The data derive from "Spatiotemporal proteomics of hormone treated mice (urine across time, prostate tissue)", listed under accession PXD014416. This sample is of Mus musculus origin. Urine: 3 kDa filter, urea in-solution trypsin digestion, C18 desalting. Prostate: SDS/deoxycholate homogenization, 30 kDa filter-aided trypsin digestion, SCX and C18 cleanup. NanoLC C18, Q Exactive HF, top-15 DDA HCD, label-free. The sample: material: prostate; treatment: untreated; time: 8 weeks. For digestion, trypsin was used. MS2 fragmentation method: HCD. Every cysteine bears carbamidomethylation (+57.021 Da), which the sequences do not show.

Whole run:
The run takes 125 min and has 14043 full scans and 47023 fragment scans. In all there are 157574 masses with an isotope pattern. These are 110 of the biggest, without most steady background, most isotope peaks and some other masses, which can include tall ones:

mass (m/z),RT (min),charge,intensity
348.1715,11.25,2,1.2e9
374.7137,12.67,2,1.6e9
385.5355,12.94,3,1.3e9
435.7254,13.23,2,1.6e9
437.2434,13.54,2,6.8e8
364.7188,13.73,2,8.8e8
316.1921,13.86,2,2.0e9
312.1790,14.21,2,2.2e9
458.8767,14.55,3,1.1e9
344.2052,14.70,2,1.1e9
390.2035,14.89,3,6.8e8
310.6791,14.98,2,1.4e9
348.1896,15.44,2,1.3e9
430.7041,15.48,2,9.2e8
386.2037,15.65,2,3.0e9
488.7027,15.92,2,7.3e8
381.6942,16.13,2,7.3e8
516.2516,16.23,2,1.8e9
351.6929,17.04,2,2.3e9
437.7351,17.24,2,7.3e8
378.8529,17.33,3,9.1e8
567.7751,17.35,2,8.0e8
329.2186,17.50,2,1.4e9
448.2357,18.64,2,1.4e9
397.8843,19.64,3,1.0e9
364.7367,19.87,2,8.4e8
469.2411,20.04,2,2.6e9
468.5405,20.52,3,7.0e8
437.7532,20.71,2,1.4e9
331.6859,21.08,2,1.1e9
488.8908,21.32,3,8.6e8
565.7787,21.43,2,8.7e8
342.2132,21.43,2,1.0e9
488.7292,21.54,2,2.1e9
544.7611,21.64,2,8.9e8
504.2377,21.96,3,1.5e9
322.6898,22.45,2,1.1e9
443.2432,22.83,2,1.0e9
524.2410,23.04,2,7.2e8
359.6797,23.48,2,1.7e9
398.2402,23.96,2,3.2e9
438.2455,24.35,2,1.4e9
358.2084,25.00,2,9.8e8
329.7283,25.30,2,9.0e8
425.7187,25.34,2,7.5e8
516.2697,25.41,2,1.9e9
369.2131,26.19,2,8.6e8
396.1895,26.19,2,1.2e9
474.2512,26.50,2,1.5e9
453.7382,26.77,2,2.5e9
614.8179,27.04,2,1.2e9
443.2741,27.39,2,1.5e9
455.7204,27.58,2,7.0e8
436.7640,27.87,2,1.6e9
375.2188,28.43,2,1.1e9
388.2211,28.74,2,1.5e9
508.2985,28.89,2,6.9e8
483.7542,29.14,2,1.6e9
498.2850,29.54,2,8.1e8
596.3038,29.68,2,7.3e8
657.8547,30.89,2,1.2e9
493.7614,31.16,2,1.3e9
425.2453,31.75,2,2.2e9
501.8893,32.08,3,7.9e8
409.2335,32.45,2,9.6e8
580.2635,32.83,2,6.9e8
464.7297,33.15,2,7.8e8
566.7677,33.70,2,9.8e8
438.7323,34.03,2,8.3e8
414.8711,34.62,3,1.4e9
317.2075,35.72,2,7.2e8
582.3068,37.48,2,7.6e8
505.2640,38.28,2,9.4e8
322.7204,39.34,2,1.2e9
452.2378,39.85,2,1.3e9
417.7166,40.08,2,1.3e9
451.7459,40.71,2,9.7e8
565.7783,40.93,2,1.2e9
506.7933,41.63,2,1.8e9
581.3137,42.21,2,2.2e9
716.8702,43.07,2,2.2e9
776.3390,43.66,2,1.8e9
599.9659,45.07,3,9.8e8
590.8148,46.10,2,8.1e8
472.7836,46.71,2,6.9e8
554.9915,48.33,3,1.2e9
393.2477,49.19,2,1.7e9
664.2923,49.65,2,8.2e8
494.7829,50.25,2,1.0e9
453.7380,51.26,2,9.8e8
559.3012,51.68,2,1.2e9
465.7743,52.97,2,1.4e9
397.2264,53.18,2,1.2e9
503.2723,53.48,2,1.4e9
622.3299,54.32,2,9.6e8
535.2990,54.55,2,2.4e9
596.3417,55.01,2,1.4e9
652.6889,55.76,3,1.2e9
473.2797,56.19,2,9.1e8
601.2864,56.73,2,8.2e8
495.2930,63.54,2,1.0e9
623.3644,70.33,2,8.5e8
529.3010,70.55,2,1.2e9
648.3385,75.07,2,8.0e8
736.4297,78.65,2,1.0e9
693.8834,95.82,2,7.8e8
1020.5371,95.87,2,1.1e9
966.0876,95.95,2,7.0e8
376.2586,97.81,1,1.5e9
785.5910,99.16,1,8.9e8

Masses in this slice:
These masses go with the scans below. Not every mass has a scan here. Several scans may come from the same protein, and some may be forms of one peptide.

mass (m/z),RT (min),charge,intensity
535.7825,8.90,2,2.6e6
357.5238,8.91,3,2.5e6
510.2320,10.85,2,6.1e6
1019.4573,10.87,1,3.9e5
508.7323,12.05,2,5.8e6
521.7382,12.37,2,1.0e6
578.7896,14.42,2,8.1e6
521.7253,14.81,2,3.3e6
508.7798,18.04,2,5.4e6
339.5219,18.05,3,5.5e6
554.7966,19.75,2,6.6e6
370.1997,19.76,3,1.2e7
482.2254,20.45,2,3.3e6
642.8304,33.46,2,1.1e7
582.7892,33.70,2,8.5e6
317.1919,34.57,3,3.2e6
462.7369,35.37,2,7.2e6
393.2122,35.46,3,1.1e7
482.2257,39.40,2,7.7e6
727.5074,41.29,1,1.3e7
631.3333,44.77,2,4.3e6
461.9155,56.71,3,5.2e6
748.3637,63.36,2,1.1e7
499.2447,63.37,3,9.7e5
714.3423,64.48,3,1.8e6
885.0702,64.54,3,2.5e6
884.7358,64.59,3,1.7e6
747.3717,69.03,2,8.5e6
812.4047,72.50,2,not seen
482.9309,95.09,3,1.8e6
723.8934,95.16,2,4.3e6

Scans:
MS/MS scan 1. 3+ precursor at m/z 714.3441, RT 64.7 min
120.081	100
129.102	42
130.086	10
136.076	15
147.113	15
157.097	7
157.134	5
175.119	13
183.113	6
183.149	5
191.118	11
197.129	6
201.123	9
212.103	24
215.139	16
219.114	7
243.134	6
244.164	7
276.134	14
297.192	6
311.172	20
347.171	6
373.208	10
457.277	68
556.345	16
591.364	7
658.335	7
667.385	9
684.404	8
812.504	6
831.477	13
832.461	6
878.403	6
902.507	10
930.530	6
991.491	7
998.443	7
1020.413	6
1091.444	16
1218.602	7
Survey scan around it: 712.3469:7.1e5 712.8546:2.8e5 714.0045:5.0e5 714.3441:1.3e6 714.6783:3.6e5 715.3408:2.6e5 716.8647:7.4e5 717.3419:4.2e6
Proposed peptide: GVDSCKGDSGGAFAFQVPNVK isolated at M+1 (high, 90%)
Annotated peaks: 120.08 = imm(F); 457.28 = y4; 129.10 = a2; 212.10 = internal PN; 311.17 = internal VPN; 556.35 = y5; 1091.44 = b12; 147.11 = y1; 276.13 = internal FQ; 831.48 = y7; 191.12 = internal AF-CO; 902.51 = y8; 130.09 = y1-NH3; 684.40 = y6; 219.11 = internal AF; 157.10 = b2; 197.13 = internal VP; 1020.41 = b11; 347.17 = internal AFQ

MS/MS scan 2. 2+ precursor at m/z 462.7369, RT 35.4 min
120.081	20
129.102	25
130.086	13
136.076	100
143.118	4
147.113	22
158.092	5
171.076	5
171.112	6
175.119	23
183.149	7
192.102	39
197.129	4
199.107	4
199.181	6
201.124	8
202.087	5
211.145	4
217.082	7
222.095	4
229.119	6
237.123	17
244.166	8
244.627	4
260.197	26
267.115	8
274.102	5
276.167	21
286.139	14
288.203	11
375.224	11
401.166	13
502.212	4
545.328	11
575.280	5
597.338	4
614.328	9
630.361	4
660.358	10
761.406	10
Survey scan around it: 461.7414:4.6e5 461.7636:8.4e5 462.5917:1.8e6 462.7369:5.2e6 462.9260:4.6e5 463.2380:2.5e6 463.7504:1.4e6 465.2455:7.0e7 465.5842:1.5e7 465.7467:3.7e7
Proposed peptide: YTDGIDLK (very high, 99%)
Annotated peaks: 136.08 = imm(Y); 260.20 = y2; 129.10 = y1-H2O; 147.11 = y1; 237.12 = a2; 286.14 = internal DGI; 130.09 = y1-NH3; 401.17 = internal DGID; 545.33 = y5; 375.22 = y3; 660.36 = y6; 761.41 = y7; 201.12 = internal ID-CO; 217.08 = internal TD; 171.11 = internal GI; 229.12 = internal ID; 274.10 = internal TDG; 143.12 = internal GI-CO

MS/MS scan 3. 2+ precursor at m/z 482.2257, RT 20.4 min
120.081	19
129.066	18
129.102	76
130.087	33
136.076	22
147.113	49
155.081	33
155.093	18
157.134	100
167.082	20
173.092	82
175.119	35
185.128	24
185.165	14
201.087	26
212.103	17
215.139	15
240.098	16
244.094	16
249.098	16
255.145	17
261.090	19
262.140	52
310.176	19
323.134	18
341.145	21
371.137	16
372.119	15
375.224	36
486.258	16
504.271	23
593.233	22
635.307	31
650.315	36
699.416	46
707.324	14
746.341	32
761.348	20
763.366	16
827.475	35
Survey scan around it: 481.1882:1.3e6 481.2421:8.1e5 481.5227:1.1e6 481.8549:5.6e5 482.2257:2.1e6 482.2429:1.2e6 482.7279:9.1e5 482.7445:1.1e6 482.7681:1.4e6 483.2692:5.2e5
Proposed peptide: AEQMELDK (very high, 99%)
Annotated peaks: 173.09 = a2; 129.10 = y1-H2O; 262.14 = y2; 147.11 = y1; 375.22 = y3; 130.09 = y1-NH3; 746.34 = y6-NH3; 635.31 = y5; 201.09 = b2; 504.27 = y4; 486.26 = y4-H2O; 763.37 = y6

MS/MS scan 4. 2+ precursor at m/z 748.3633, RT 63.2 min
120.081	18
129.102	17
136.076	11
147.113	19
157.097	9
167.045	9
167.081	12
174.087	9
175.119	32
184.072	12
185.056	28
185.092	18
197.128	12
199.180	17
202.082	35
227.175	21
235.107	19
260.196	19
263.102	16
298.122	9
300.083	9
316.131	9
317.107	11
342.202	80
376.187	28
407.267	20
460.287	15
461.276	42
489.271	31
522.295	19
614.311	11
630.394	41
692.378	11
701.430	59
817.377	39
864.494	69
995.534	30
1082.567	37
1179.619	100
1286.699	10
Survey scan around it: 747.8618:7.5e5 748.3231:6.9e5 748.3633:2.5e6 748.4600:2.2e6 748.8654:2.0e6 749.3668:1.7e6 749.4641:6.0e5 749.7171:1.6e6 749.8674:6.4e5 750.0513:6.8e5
Proposed peptide: NSDPSMYAGITALR (very high, 99%)
Annotated peaks: 1179.62 = y11; 864.49 = y8; 701.43 = y7; 630.39 = y6; 1082.57 = y10; 202.08 = b2; 175.12 = y1; 995.53 = y9; 185.06 = b2-NH3; 235.11 = internal YA; 185.09 = internal PS; 460.29 = y4; 184.07 = b2-H2O; 167.08 = internal PS-H2O; 136.08 = imm(Y); 317.11 = b3; 300.08 = b3-NH3; 316.13 = internal PSM; 174.09 = a2; 298.12 = internal PSM-H2O; 157.10 = internal PS-CO

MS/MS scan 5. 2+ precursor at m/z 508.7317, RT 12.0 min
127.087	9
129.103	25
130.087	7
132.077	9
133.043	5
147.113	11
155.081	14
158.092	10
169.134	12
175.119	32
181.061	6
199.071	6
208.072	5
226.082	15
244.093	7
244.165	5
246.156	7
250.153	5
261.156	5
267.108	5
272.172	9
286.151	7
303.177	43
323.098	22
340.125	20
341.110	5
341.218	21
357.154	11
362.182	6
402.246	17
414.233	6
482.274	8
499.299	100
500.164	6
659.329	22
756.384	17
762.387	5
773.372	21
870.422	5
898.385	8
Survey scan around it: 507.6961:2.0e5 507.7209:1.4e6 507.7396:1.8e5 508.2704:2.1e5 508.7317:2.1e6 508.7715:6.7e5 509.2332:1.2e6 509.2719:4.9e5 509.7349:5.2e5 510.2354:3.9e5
Proposed peptide: ENNCPVGAR (very high, 99%)
Annotated peaks: 499.30 = y5; 303.18 = y3; 175.12 = y1; 659.33 = y6; 773.37 = y7; 340.13 = b3-H2O; 402.25 = y4; 226.08 = b2-H2O; 158.09 = y1-NH3; 482.27 = y5-NH3; 244.09 = b2; 286.15 = y3-NH3; 246.16 = y2; 133.04 = imm(C(cam)); 250.15 = y5^2; 341.11 = b3-NH3

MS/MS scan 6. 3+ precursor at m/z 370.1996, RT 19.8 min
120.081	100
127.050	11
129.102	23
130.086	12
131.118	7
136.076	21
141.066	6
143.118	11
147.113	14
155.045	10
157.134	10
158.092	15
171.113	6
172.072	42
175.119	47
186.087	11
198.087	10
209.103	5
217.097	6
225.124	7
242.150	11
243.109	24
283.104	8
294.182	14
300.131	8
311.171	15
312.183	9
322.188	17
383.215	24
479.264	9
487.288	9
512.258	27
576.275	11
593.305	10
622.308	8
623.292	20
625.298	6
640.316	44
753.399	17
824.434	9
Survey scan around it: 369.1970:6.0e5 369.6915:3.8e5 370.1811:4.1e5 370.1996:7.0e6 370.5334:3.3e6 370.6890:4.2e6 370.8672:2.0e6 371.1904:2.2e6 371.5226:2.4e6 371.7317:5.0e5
Proposed peptide: IGNALQEAHR (very high, 99%)
Annotated peaks: 175.12 = y1; 640.32 = y5; 512.26 = y4; 243.11 = internal GNA; 383.22 = y3; 623.29 = y5-NH3; 753.40 = y6; 158.09 = y1-NH3; 143.12 = a2; 824.43 = y7; 622.31 = y5-H2O; 171.11 = b2

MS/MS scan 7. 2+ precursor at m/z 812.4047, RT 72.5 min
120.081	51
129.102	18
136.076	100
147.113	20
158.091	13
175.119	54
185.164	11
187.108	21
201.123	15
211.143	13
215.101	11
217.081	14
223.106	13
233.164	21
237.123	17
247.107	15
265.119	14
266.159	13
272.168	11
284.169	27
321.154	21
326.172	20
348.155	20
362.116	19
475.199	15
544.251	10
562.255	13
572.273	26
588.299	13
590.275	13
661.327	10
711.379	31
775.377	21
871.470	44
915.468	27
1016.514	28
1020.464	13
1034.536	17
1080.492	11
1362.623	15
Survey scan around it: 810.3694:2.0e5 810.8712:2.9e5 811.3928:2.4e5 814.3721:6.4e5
Proposed peptide: [-17.0265]-QLTYTYPLVYDHK (very high, 99%)
Annotated peaks: 136.08 = imm(Y); 871.47 = y7; 1016.51 = y8-H2O; 284.17 = y2; 572.27 = b5-H2O; 326.17 = b3; 147.11 = y1; 129.10 = y1-H2O; 1034.54 = y8; 588.30 = internal PLVYD; 562.26 = y4; 590.28 = b5; 266.16 = y2-H2O; 661.33 = y5; 544.25 = y4-H2O

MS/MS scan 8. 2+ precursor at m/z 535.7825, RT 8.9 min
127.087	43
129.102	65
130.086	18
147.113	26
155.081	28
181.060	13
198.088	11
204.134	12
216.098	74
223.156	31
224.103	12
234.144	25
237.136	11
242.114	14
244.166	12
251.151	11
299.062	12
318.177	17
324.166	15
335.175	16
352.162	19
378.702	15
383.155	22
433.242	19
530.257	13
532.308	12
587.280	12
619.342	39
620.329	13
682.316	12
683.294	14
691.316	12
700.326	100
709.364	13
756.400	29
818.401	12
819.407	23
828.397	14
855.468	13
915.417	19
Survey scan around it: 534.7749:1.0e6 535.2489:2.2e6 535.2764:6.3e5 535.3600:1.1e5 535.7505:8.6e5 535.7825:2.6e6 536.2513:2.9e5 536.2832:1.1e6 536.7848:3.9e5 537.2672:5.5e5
Proposed peptide: SQVHSVAQSK (very high, 99%)
Annotated peaks: 216.10 = b2; 129.10 = y1-H2O; 619.34 = y6; 756.40 = y7; 147.11 = y1; 234.14 = y2; 819.41 = b8-H2O; 433.24 = y4; 130.09 = y1-NH3; 378.70 = y7^2; 324.17 = internal VHS; 855.47 = y8; 709.36 = b7; 532.31 = y5; 198.09 = b2-H2O

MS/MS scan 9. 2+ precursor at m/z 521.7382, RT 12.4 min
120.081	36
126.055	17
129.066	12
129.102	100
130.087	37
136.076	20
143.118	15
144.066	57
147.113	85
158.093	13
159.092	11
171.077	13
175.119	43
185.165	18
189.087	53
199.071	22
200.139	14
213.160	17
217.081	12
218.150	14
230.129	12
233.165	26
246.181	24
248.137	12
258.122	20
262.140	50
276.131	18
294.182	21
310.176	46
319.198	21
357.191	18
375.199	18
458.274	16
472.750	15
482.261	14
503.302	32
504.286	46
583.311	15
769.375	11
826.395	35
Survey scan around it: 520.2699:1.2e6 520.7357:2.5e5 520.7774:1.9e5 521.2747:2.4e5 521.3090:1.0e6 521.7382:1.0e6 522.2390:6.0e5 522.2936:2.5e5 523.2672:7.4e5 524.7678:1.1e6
Proposed peptide: DTGGETYTAK (very high, 99%)
Annotated peaks: 129.10 = y1-H2O; 147.11 = y1; 189.09 = a2; 130.09 = y1-NH3; 826.40 = y8; 199.07 = b2-H2O; 319.20 = y3; 136.08 = imm(Y); 583.31 = y5; 200.14 = y2-H2O; 482.26 = y4; 218.15 = y2; 217.08 = b2; 769.38 = y7

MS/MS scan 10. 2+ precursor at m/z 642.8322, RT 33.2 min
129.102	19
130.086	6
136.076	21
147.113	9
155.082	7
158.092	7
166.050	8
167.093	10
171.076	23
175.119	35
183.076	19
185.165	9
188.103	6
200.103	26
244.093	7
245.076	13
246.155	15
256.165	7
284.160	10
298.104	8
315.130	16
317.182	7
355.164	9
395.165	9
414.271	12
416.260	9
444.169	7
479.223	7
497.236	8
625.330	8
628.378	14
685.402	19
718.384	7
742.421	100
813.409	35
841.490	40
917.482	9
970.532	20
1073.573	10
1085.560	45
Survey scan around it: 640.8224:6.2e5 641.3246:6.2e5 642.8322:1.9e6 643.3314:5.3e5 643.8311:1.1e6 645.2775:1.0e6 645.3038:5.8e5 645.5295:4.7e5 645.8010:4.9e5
Proposed peptide: AQDEVGGPATALR (very high, 99%)
Annotated peaks: 742.42 = y8; 1085.56 = y11; 841.49 = y9; 175.12 = y1; 200.10 = b2; 970.53 = y10; 685.40 = y7; 183.08 = b2-NH3; 315.13 = b3; 628.38 = y6; 245.08 = internal DE; 298.10 = b3-NH3; 155.08 = internal GP; 158.09 = y1-NH3; 244.09 = internal QD; 444.17 = b4

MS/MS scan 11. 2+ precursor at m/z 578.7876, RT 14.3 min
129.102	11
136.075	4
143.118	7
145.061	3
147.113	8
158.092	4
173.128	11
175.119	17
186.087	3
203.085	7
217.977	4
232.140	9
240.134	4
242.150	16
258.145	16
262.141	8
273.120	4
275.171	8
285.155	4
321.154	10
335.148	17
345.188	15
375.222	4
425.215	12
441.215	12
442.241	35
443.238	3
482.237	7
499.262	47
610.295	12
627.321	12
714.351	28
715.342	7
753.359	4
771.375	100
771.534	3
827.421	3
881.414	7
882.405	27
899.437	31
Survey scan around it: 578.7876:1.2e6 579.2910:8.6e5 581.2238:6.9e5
Proposed peptide: SGLQGSQGPP[+15.9949]GR (moderate, 75%)
Annotated peaks: 771.38 = y8; 499.26 = y5; 442.24 = y4; 899.44 = y9; 714.35 = y7; 882.41 = y9-NH3; 175.12 = y1; 258.15 = b3; 242.15 = internal LQ; 345.19 = y3; 627.32 = y6; 425.22 = b5-H2O; 610.30 = y6-NH3; 441.22 = y9-H2O^2; 232.14 = y2; 715.34 = b8; 482.24 = y5-NH3; 881.41 = y9-H2O; 240.13 = b3-H2O; 753.36 = y8-H2O; 273.12 = internal QGS; 158.09 = y1-NH3; 145.06 = b2; 186.09 = internal QG

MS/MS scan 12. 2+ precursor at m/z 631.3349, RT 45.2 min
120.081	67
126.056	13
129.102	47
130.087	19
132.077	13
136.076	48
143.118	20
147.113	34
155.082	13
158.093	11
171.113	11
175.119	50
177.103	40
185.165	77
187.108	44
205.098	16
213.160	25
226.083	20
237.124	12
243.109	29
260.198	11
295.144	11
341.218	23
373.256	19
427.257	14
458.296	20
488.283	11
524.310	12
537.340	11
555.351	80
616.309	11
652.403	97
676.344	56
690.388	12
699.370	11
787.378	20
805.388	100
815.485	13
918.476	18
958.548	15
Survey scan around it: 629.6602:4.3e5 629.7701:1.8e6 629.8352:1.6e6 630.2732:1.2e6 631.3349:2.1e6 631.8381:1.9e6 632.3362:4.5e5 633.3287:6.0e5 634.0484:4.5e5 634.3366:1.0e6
Proposed peptide: GFNQYPPPTLK (very high, 99%)
Annotated peaks: 652.40 = y6; 555.35 = y5; 120.08 = imm(F); 136.08 = imm(Y); 129.10 = y1-H2O; 177.10 = a2; 147.11 = y1; 458.30 = y4; 130.09 = y1-NH3; 205.10 = b2; 260.20 = y2; 537.34 = y5-H2O

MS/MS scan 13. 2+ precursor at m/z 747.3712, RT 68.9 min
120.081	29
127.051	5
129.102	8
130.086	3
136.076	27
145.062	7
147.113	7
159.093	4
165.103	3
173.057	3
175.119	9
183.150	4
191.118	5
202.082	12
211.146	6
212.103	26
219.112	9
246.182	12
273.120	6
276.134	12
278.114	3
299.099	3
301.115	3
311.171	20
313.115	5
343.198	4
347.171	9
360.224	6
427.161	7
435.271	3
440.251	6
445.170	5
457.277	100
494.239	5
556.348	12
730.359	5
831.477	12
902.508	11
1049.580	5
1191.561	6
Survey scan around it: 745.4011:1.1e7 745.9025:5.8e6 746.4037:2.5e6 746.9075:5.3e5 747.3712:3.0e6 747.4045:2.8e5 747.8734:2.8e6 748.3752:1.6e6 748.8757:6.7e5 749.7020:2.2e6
Proposed peptide: GDSGGAFAFQVPNVK (very high, 99%)
Annotated peaks: 457.28 = y4; 120.08 = imm(F); 212.10 = internal PN; 311.17 = internal VPN; 831.48 = y7; 202.08 = internal SGG; 556.35 = y5; 276.13 = internal FQ; 246.18 = y2; 902.51 = y8; 219.11 = internal AF; 347.17 = internal AFQ; 129.10 = y1-H2O; 427.16 = b6-H2O; 147.11 = y1; 145.06 = a2; 440.25 = y4-NH3; 273.12 = internal SGGA; 360.22 = y3; 1049.58 = y9; 494.24 = internal FAFQ; 445.17 = b6; 191.12 = internal AF-CO; 343.20 = y3-NH3; 130.09 = y1-NH3; 173.06 = b2; 299.10 = b4-H2O

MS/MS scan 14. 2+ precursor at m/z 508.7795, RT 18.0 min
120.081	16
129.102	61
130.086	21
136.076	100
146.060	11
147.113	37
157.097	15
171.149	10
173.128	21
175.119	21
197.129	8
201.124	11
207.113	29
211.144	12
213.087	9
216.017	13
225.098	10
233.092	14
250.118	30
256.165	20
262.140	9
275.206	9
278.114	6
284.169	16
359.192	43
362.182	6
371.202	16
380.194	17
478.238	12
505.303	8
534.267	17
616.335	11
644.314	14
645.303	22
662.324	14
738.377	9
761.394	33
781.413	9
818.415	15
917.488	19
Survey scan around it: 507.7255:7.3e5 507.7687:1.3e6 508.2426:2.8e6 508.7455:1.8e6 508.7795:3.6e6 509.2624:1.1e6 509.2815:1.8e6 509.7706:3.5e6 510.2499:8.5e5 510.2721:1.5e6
Proposed peptide: VGVVQYSHK (very high, 99%)
Annotated peaks: 136.08 = imm(Y); 129.10 = a2; 147.11 = y1; 761.39 = y6; 645.30 = y5-NH3; 130.09 = y1-NH3; 256.17 = b3; 917.49 = y8; 534.27 = y4; 284.17 = y2; 371.20 = y3; 157.10 = b2; 662.32 = y5; 644.31 = y5-H2O; 225.10 = internal SH

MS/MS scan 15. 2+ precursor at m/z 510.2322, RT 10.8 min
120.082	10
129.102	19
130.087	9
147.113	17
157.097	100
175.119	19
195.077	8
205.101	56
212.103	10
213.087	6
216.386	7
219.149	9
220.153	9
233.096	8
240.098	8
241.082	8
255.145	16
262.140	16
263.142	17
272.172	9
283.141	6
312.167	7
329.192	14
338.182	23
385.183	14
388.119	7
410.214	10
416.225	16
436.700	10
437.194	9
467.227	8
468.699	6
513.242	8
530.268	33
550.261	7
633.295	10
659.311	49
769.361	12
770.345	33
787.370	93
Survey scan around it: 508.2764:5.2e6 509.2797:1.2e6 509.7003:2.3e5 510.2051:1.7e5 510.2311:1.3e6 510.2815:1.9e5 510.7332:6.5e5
Proposed peptide: TMQENSGPR (very high, 99%)
Annotated peaks: 787.37 = y7; 205.10 = a2; 659.31 = y6; 770.35 = y7-NH3; 530.27 = y5; 175.12 = y1; 416.23 = y4; 255.15 = y2-NH3; 385.18 = y7-H2O^2; 329.19 = y3; 769.36 = y7-H2O; 272.17 = y2; 233.10 = b2; 513.24 = y5-NH3; 312.17 = y3-NH3

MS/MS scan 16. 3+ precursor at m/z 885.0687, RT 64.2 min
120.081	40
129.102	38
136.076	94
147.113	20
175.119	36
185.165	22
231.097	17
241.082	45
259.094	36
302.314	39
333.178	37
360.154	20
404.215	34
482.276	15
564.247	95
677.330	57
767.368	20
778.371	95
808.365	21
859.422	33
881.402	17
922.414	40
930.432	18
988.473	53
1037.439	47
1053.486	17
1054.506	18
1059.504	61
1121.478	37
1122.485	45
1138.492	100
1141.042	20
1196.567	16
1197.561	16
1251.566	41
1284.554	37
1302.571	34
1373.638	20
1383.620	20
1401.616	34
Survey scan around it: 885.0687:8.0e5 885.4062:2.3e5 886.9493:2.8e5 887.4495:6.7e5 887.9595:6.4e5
Proposed peptide: EENPTARPEDYVITDNMICAGEK isolated at M+1 (very high, 99%)
Annotated peaks: 1138.49 = y10; 564.25 = y5; 136.08 = imm(Y); 677.33 = y6; 1037.44 = y9; 241.08 = b2-H2O; 1122.49 = b10-H2O M+1; 1251.57 = y11; 922.41 = y8; 129.10 = y1-H2O; 1284.55 = b11-H2O; 333.18 = y3; 1121.48 = b10-H2O; 259.09 = b2; 1401.62 = b12; 404.22 = y4; 1302.57 = b11; 808.37 = y7; 147.11 = y1; 1373.64 = a12; 1383.62 = b12-H2O; 231.10 = a2; 1197.56 = y21^2

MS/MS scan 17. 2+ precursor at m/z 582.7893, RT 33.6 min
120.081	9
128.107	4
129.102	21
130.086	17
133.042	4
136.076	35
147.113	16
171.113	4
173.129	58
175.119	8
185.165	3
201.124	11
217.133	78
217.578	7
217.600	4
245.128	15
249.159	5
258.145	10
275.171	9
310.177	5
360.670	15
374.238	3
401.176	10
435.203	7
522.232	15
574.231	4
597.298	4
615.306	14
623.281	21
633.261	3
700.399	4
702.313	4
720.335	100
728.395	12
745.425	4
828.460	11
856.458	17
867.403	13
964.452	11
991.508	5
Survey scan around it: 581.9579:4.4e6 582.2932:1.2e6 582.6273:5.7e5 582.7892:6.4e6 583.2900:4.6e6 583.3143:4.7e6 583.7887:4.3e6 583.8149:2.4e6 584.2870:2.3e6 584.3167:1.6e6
Proposed peptide: TVPFPTSCQK (very high, 99%)
Annotated peaks: 720.34 = y6; 217.13 = internal PF-CO; 173.13 = a2; 623.28 = y5; 129.10 = y1-H2O; 130.09 = y1-NH3; 147.11 = y1; 245.13 = internal PF; 522.23 = y4; 360.67 = y6^2; 867.40 = y7; 964.45 = y8; 201.12 = b2; 258.15 = y2-NH3; 275.17 = y2; 120.08 = imm(F); 435.20 = y3; 574.23 = internal PTSCQ; 133.04 = imm(C(cam))

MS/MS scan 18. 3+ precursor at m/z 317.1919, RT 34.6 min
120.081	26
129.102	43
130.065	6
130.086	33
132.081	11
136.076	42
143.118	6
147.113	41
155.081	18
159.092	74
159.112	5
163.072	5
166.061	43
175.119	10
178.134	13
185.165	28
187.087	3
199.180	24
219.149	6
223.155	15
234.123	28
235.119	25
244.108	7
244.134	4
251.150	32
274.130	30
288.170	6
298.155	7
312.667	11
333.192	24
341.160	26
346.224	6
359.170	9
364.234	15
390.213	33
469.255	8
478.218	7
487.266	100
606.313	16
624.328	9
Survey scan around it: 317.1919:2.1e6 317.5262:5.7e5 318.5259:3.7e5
Proposed peptide: VIIHPGWK (very high, 99%)
Annotated peaks: 487.27 = y4; 159.09 = imm(W); 129.10 = y1-H2O; 147.11 = y1; 390.21 = y3; 130.09 = y1-NH3; 251.15 = internal IH; 185.17 = a2; 341.16 = internal PGW; 235.12 = internal HP; 333.19 = y2; 155.08 = internal PG; 223.16 = internal IH-CO; 364.23 = internal IIH; 312.67 = y5^2; 624.33 = y5; 469.26 = y4-H2O; 244.11 = internal GW; 478.22 = internal HPGW; 244.13 = y4^2

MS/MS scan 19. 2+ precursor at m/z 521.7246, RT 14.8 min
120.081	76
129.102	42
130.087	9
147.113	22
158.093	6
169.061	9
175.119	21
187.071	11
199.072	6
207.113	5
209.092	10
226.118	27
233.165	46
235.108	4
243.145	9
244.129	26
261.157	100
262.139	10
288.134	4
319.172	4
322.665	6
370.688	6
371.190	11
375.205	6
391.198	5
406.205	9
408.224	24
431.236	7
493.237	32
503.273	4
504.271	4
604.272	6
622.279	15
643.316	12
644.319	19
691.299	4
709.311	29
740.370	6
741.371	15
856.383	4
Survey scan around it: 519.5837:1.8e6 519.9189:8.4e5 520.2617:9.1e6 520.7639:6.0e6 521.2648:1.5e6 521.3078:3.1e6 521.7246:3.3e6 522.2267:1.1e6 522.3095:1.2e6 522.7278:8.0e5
Proposed peptide: EGFSESSGSR (very high, 99%)
Annotated peaks: 120.08 = imm(F); 493.24 = y5; 709.31 = y7; 175.12 = y1; 622.28 = y6; 187.07 = b2; 406.21 = y4; 169.06 = b2-H2O; 604.27 = y6-H2O; 158.09 = y1-NH3; 691.30 = y7-H2O; 856.38 = y8; 319.17 = y3

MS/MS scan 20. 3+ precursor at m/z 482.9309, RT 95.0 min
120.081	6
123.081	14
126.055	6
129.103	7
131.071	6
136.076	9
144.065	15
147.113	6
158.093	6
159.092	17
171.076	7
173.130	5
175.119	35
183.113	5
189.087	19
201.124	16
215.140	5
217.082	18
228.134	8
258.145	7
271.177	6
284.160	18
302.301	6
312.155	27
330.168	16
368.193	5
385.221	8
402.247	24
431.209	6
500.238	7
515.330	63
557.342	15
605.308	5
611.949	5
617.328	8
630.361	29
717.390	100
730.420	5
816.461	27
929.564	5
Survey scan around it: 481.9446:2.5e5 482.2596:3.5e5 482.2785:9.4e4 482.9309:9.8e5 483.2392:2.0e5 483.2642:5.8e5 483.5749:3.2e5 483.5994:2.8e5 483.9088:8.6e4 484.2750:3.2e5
Proposed peptide: DTITSIVSDLNIR (very high, 99%)
Annotated peaks: 717.39 = y6; 515.33 = y4; 175.12 = y1; 630.36 = y5; 816.46 = y7; 312.16 = b3-H2O; 402.25 = y3; 189.09 = a2; 217.08 = b2; 330.17 = b3; 201.12 = internal SI; 385.22 = y3-NH3; 228.13 = internal LN; 500.24 = b5-H2O; 431.21 = b4; 271.18 = y2-NH3; 158.09 = y1-NH3; 183.11 = internal SI-H2O; 215.14 = internal TI; 173.13 = internal SI-CO

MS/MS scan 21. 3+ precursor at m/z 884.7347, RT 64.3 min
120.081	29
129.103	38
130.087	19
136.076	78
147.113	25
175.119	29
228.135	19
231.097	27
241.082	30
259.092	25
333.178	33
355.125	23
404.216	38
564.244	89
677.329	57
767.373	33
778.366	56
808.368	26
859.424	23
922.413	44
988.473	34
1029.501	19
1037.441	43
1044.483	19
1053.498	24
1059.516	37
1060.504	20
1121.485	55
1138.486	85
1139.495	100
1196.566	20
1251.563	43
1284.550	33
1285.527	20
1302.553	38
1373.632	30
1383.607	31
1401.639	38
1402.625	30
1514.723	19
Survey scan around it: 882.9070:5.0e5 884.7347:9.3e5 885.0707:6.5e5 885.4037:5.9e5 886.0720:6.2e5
Proposed peptide: EENPTARPEDYVITDNMICAGEK (very high, 99%)
Annotated peaks: 1139.50 = b10; 564.24 = y5; 1138.49 = y10; 136.08 = imm(Y); 677.33 = y6; 1121.49 = b10-H2O; 922.41 = y8; 1037.44 = y9; 1251.56 = y11; 404.22 = y4; 1302.55 = b11; 1401.64 = b12; 129.10 = y1-H2O; 333.18 = y3; 1284.55 = b11-H2O; 1383.61 = b12-H2O; 241.08 = b2-H2O; 1373.63 = a12; 231.10 = a2; 808.37 = y7; 259.09 = b2; 147.11 = y1; 355.13 = b3-H2O; 1285.53 = b11-NH3; 130.09 = y1-NH3; 1514.72 = b13

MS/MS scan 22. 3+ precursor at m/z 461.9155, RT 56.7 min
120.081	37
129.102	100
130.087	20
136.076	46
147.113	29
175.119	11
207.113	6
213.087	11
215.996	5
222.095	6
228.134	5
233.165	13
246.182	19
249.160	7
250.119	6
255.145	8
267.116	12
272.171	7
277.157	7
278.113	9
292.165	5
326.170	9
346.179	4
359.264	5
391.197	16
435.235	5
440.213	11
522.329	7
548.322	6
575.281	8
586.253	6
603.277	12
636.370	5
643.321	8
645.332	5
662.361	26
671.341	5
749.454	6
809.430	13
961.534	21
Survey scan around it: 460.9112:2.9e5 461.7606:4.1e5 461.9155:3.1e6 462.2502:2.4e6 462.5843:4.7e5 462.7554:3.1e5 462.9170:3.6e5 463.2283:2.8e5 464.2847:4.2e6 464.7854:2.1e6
Proposed peptide: MYKPDLNYIVK (very high, 99%)
Annotated peaks: 129.10 = y1-H2O; 136.08 = imm(Y); 147.11 = y1; 961.53 = y8; 130.09 = y1-NH3; 246.18 = y2; 391.20 = internal LNY; 603.28 = internal PDLNY; 267.12 = a2; 440.21 = internal PDLN; 326.17 = internal PDL; 522.33 = y4; 749.45 = y6; 359.26 = y3; 636.37 = y5

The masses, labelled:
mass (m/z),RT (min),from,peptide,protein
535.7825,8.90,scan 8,SQVHSVAQSK,Col6a5
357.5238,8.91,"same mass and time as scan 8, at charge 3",SQVHSVAQSK,Col6a5
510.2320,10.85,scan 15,TMQENSGPR,C1s2 (or a close relative)
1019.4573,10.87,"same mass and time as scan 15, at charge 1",TMQENSGPR,C1s2 (or a close relative)
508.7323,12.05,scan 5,ENNCPVGAR,Col6a5
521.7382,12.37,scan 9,DTGGETYTAK,Col6a5
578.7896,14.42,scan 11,SGLQGSQGPP[+15.9949]GR (uncertain),"Col6a5, if the peptide is right"
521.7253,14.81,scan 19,EGFSESSGSR,Col6a5
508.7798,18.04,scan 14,VGVVQYSHK,Col6a5
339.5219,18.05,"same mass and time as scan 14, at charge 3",VGVVQYSHK,Col6a5
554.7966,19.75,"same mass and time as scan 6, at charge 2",IGNALQEAHR,Col6a5 (or a close relative)
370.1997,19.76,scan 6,IGNALQEAHR,Col6a5 (or a close relative)
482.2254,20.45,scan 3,AEQMELDK,Col6a5
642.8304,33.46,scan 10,AQDEVGGPATALR,Col6a5
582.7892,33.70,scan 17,TVPFPTSCQK,Col6a5
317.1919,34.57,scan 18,VIIHPGWK,C1s2
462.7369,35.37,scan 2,YTDGIDLK,Col6a5
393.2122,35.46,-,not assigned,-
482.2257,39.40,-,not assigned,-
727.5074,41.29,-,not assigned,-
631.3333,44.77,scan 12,GFNQYPPPTLK,Col6a5
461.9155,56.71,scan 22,MYKPDLNYIVK,Col6a5
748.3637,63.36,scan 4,NSDPSMYAGITALR,C1s2
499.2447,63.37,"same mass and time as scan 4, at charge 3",NSDPSMYAGITALR,C1s2
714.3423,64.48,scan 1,GVDSCKGDSGGAFAFQVPNVK isolated at M+1,C1s2
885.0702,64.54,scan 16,EENPTARPEDYVITDNMICAGEK isolated at M+1,C1s2
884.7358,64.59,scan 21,EENPTARPEDYVITDNMICAGEK,C1s2
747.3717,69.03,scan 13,GDSGGAFAFQVPNVK,C1s2
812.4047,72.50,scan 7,[-17.0265]-QLTYTYPLVYDHK,Dnase2
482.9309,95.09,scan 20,DTITSIVSDLNIR,Col6a5
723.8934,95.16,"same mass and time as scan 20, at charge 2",DTITSIVSDLNIR,Col6a5

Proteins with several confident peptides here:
- Scans 1, 4, 13, 15, 16, 18 and 21: 6 peptides of Complement C1s-1 subcomponent (C1s2, Q8CFG8). These scans cover residues 480-493, 508-515, 600-643 and 678-686 of its 688 residues. 1 of the peptides could also come from a close relative.
- Scans 2, 3, 5, 6, 8, 9, 10, 12, 14, 17, 19, 20 and 22: 13 peptides of Collagen alpha-5(VI) chain (Col6a5, A6H584). These scans cover residues 110-119, 254-263, 356-365, 457-464, 513-521, 531-538, 772-784, 918-927, 1102-1111, 1811-1832, 2174-2184 and 2196-2206 of its 2640 residues. 1 of the peptides could also come from a close relative. Scan 11 may belong here too.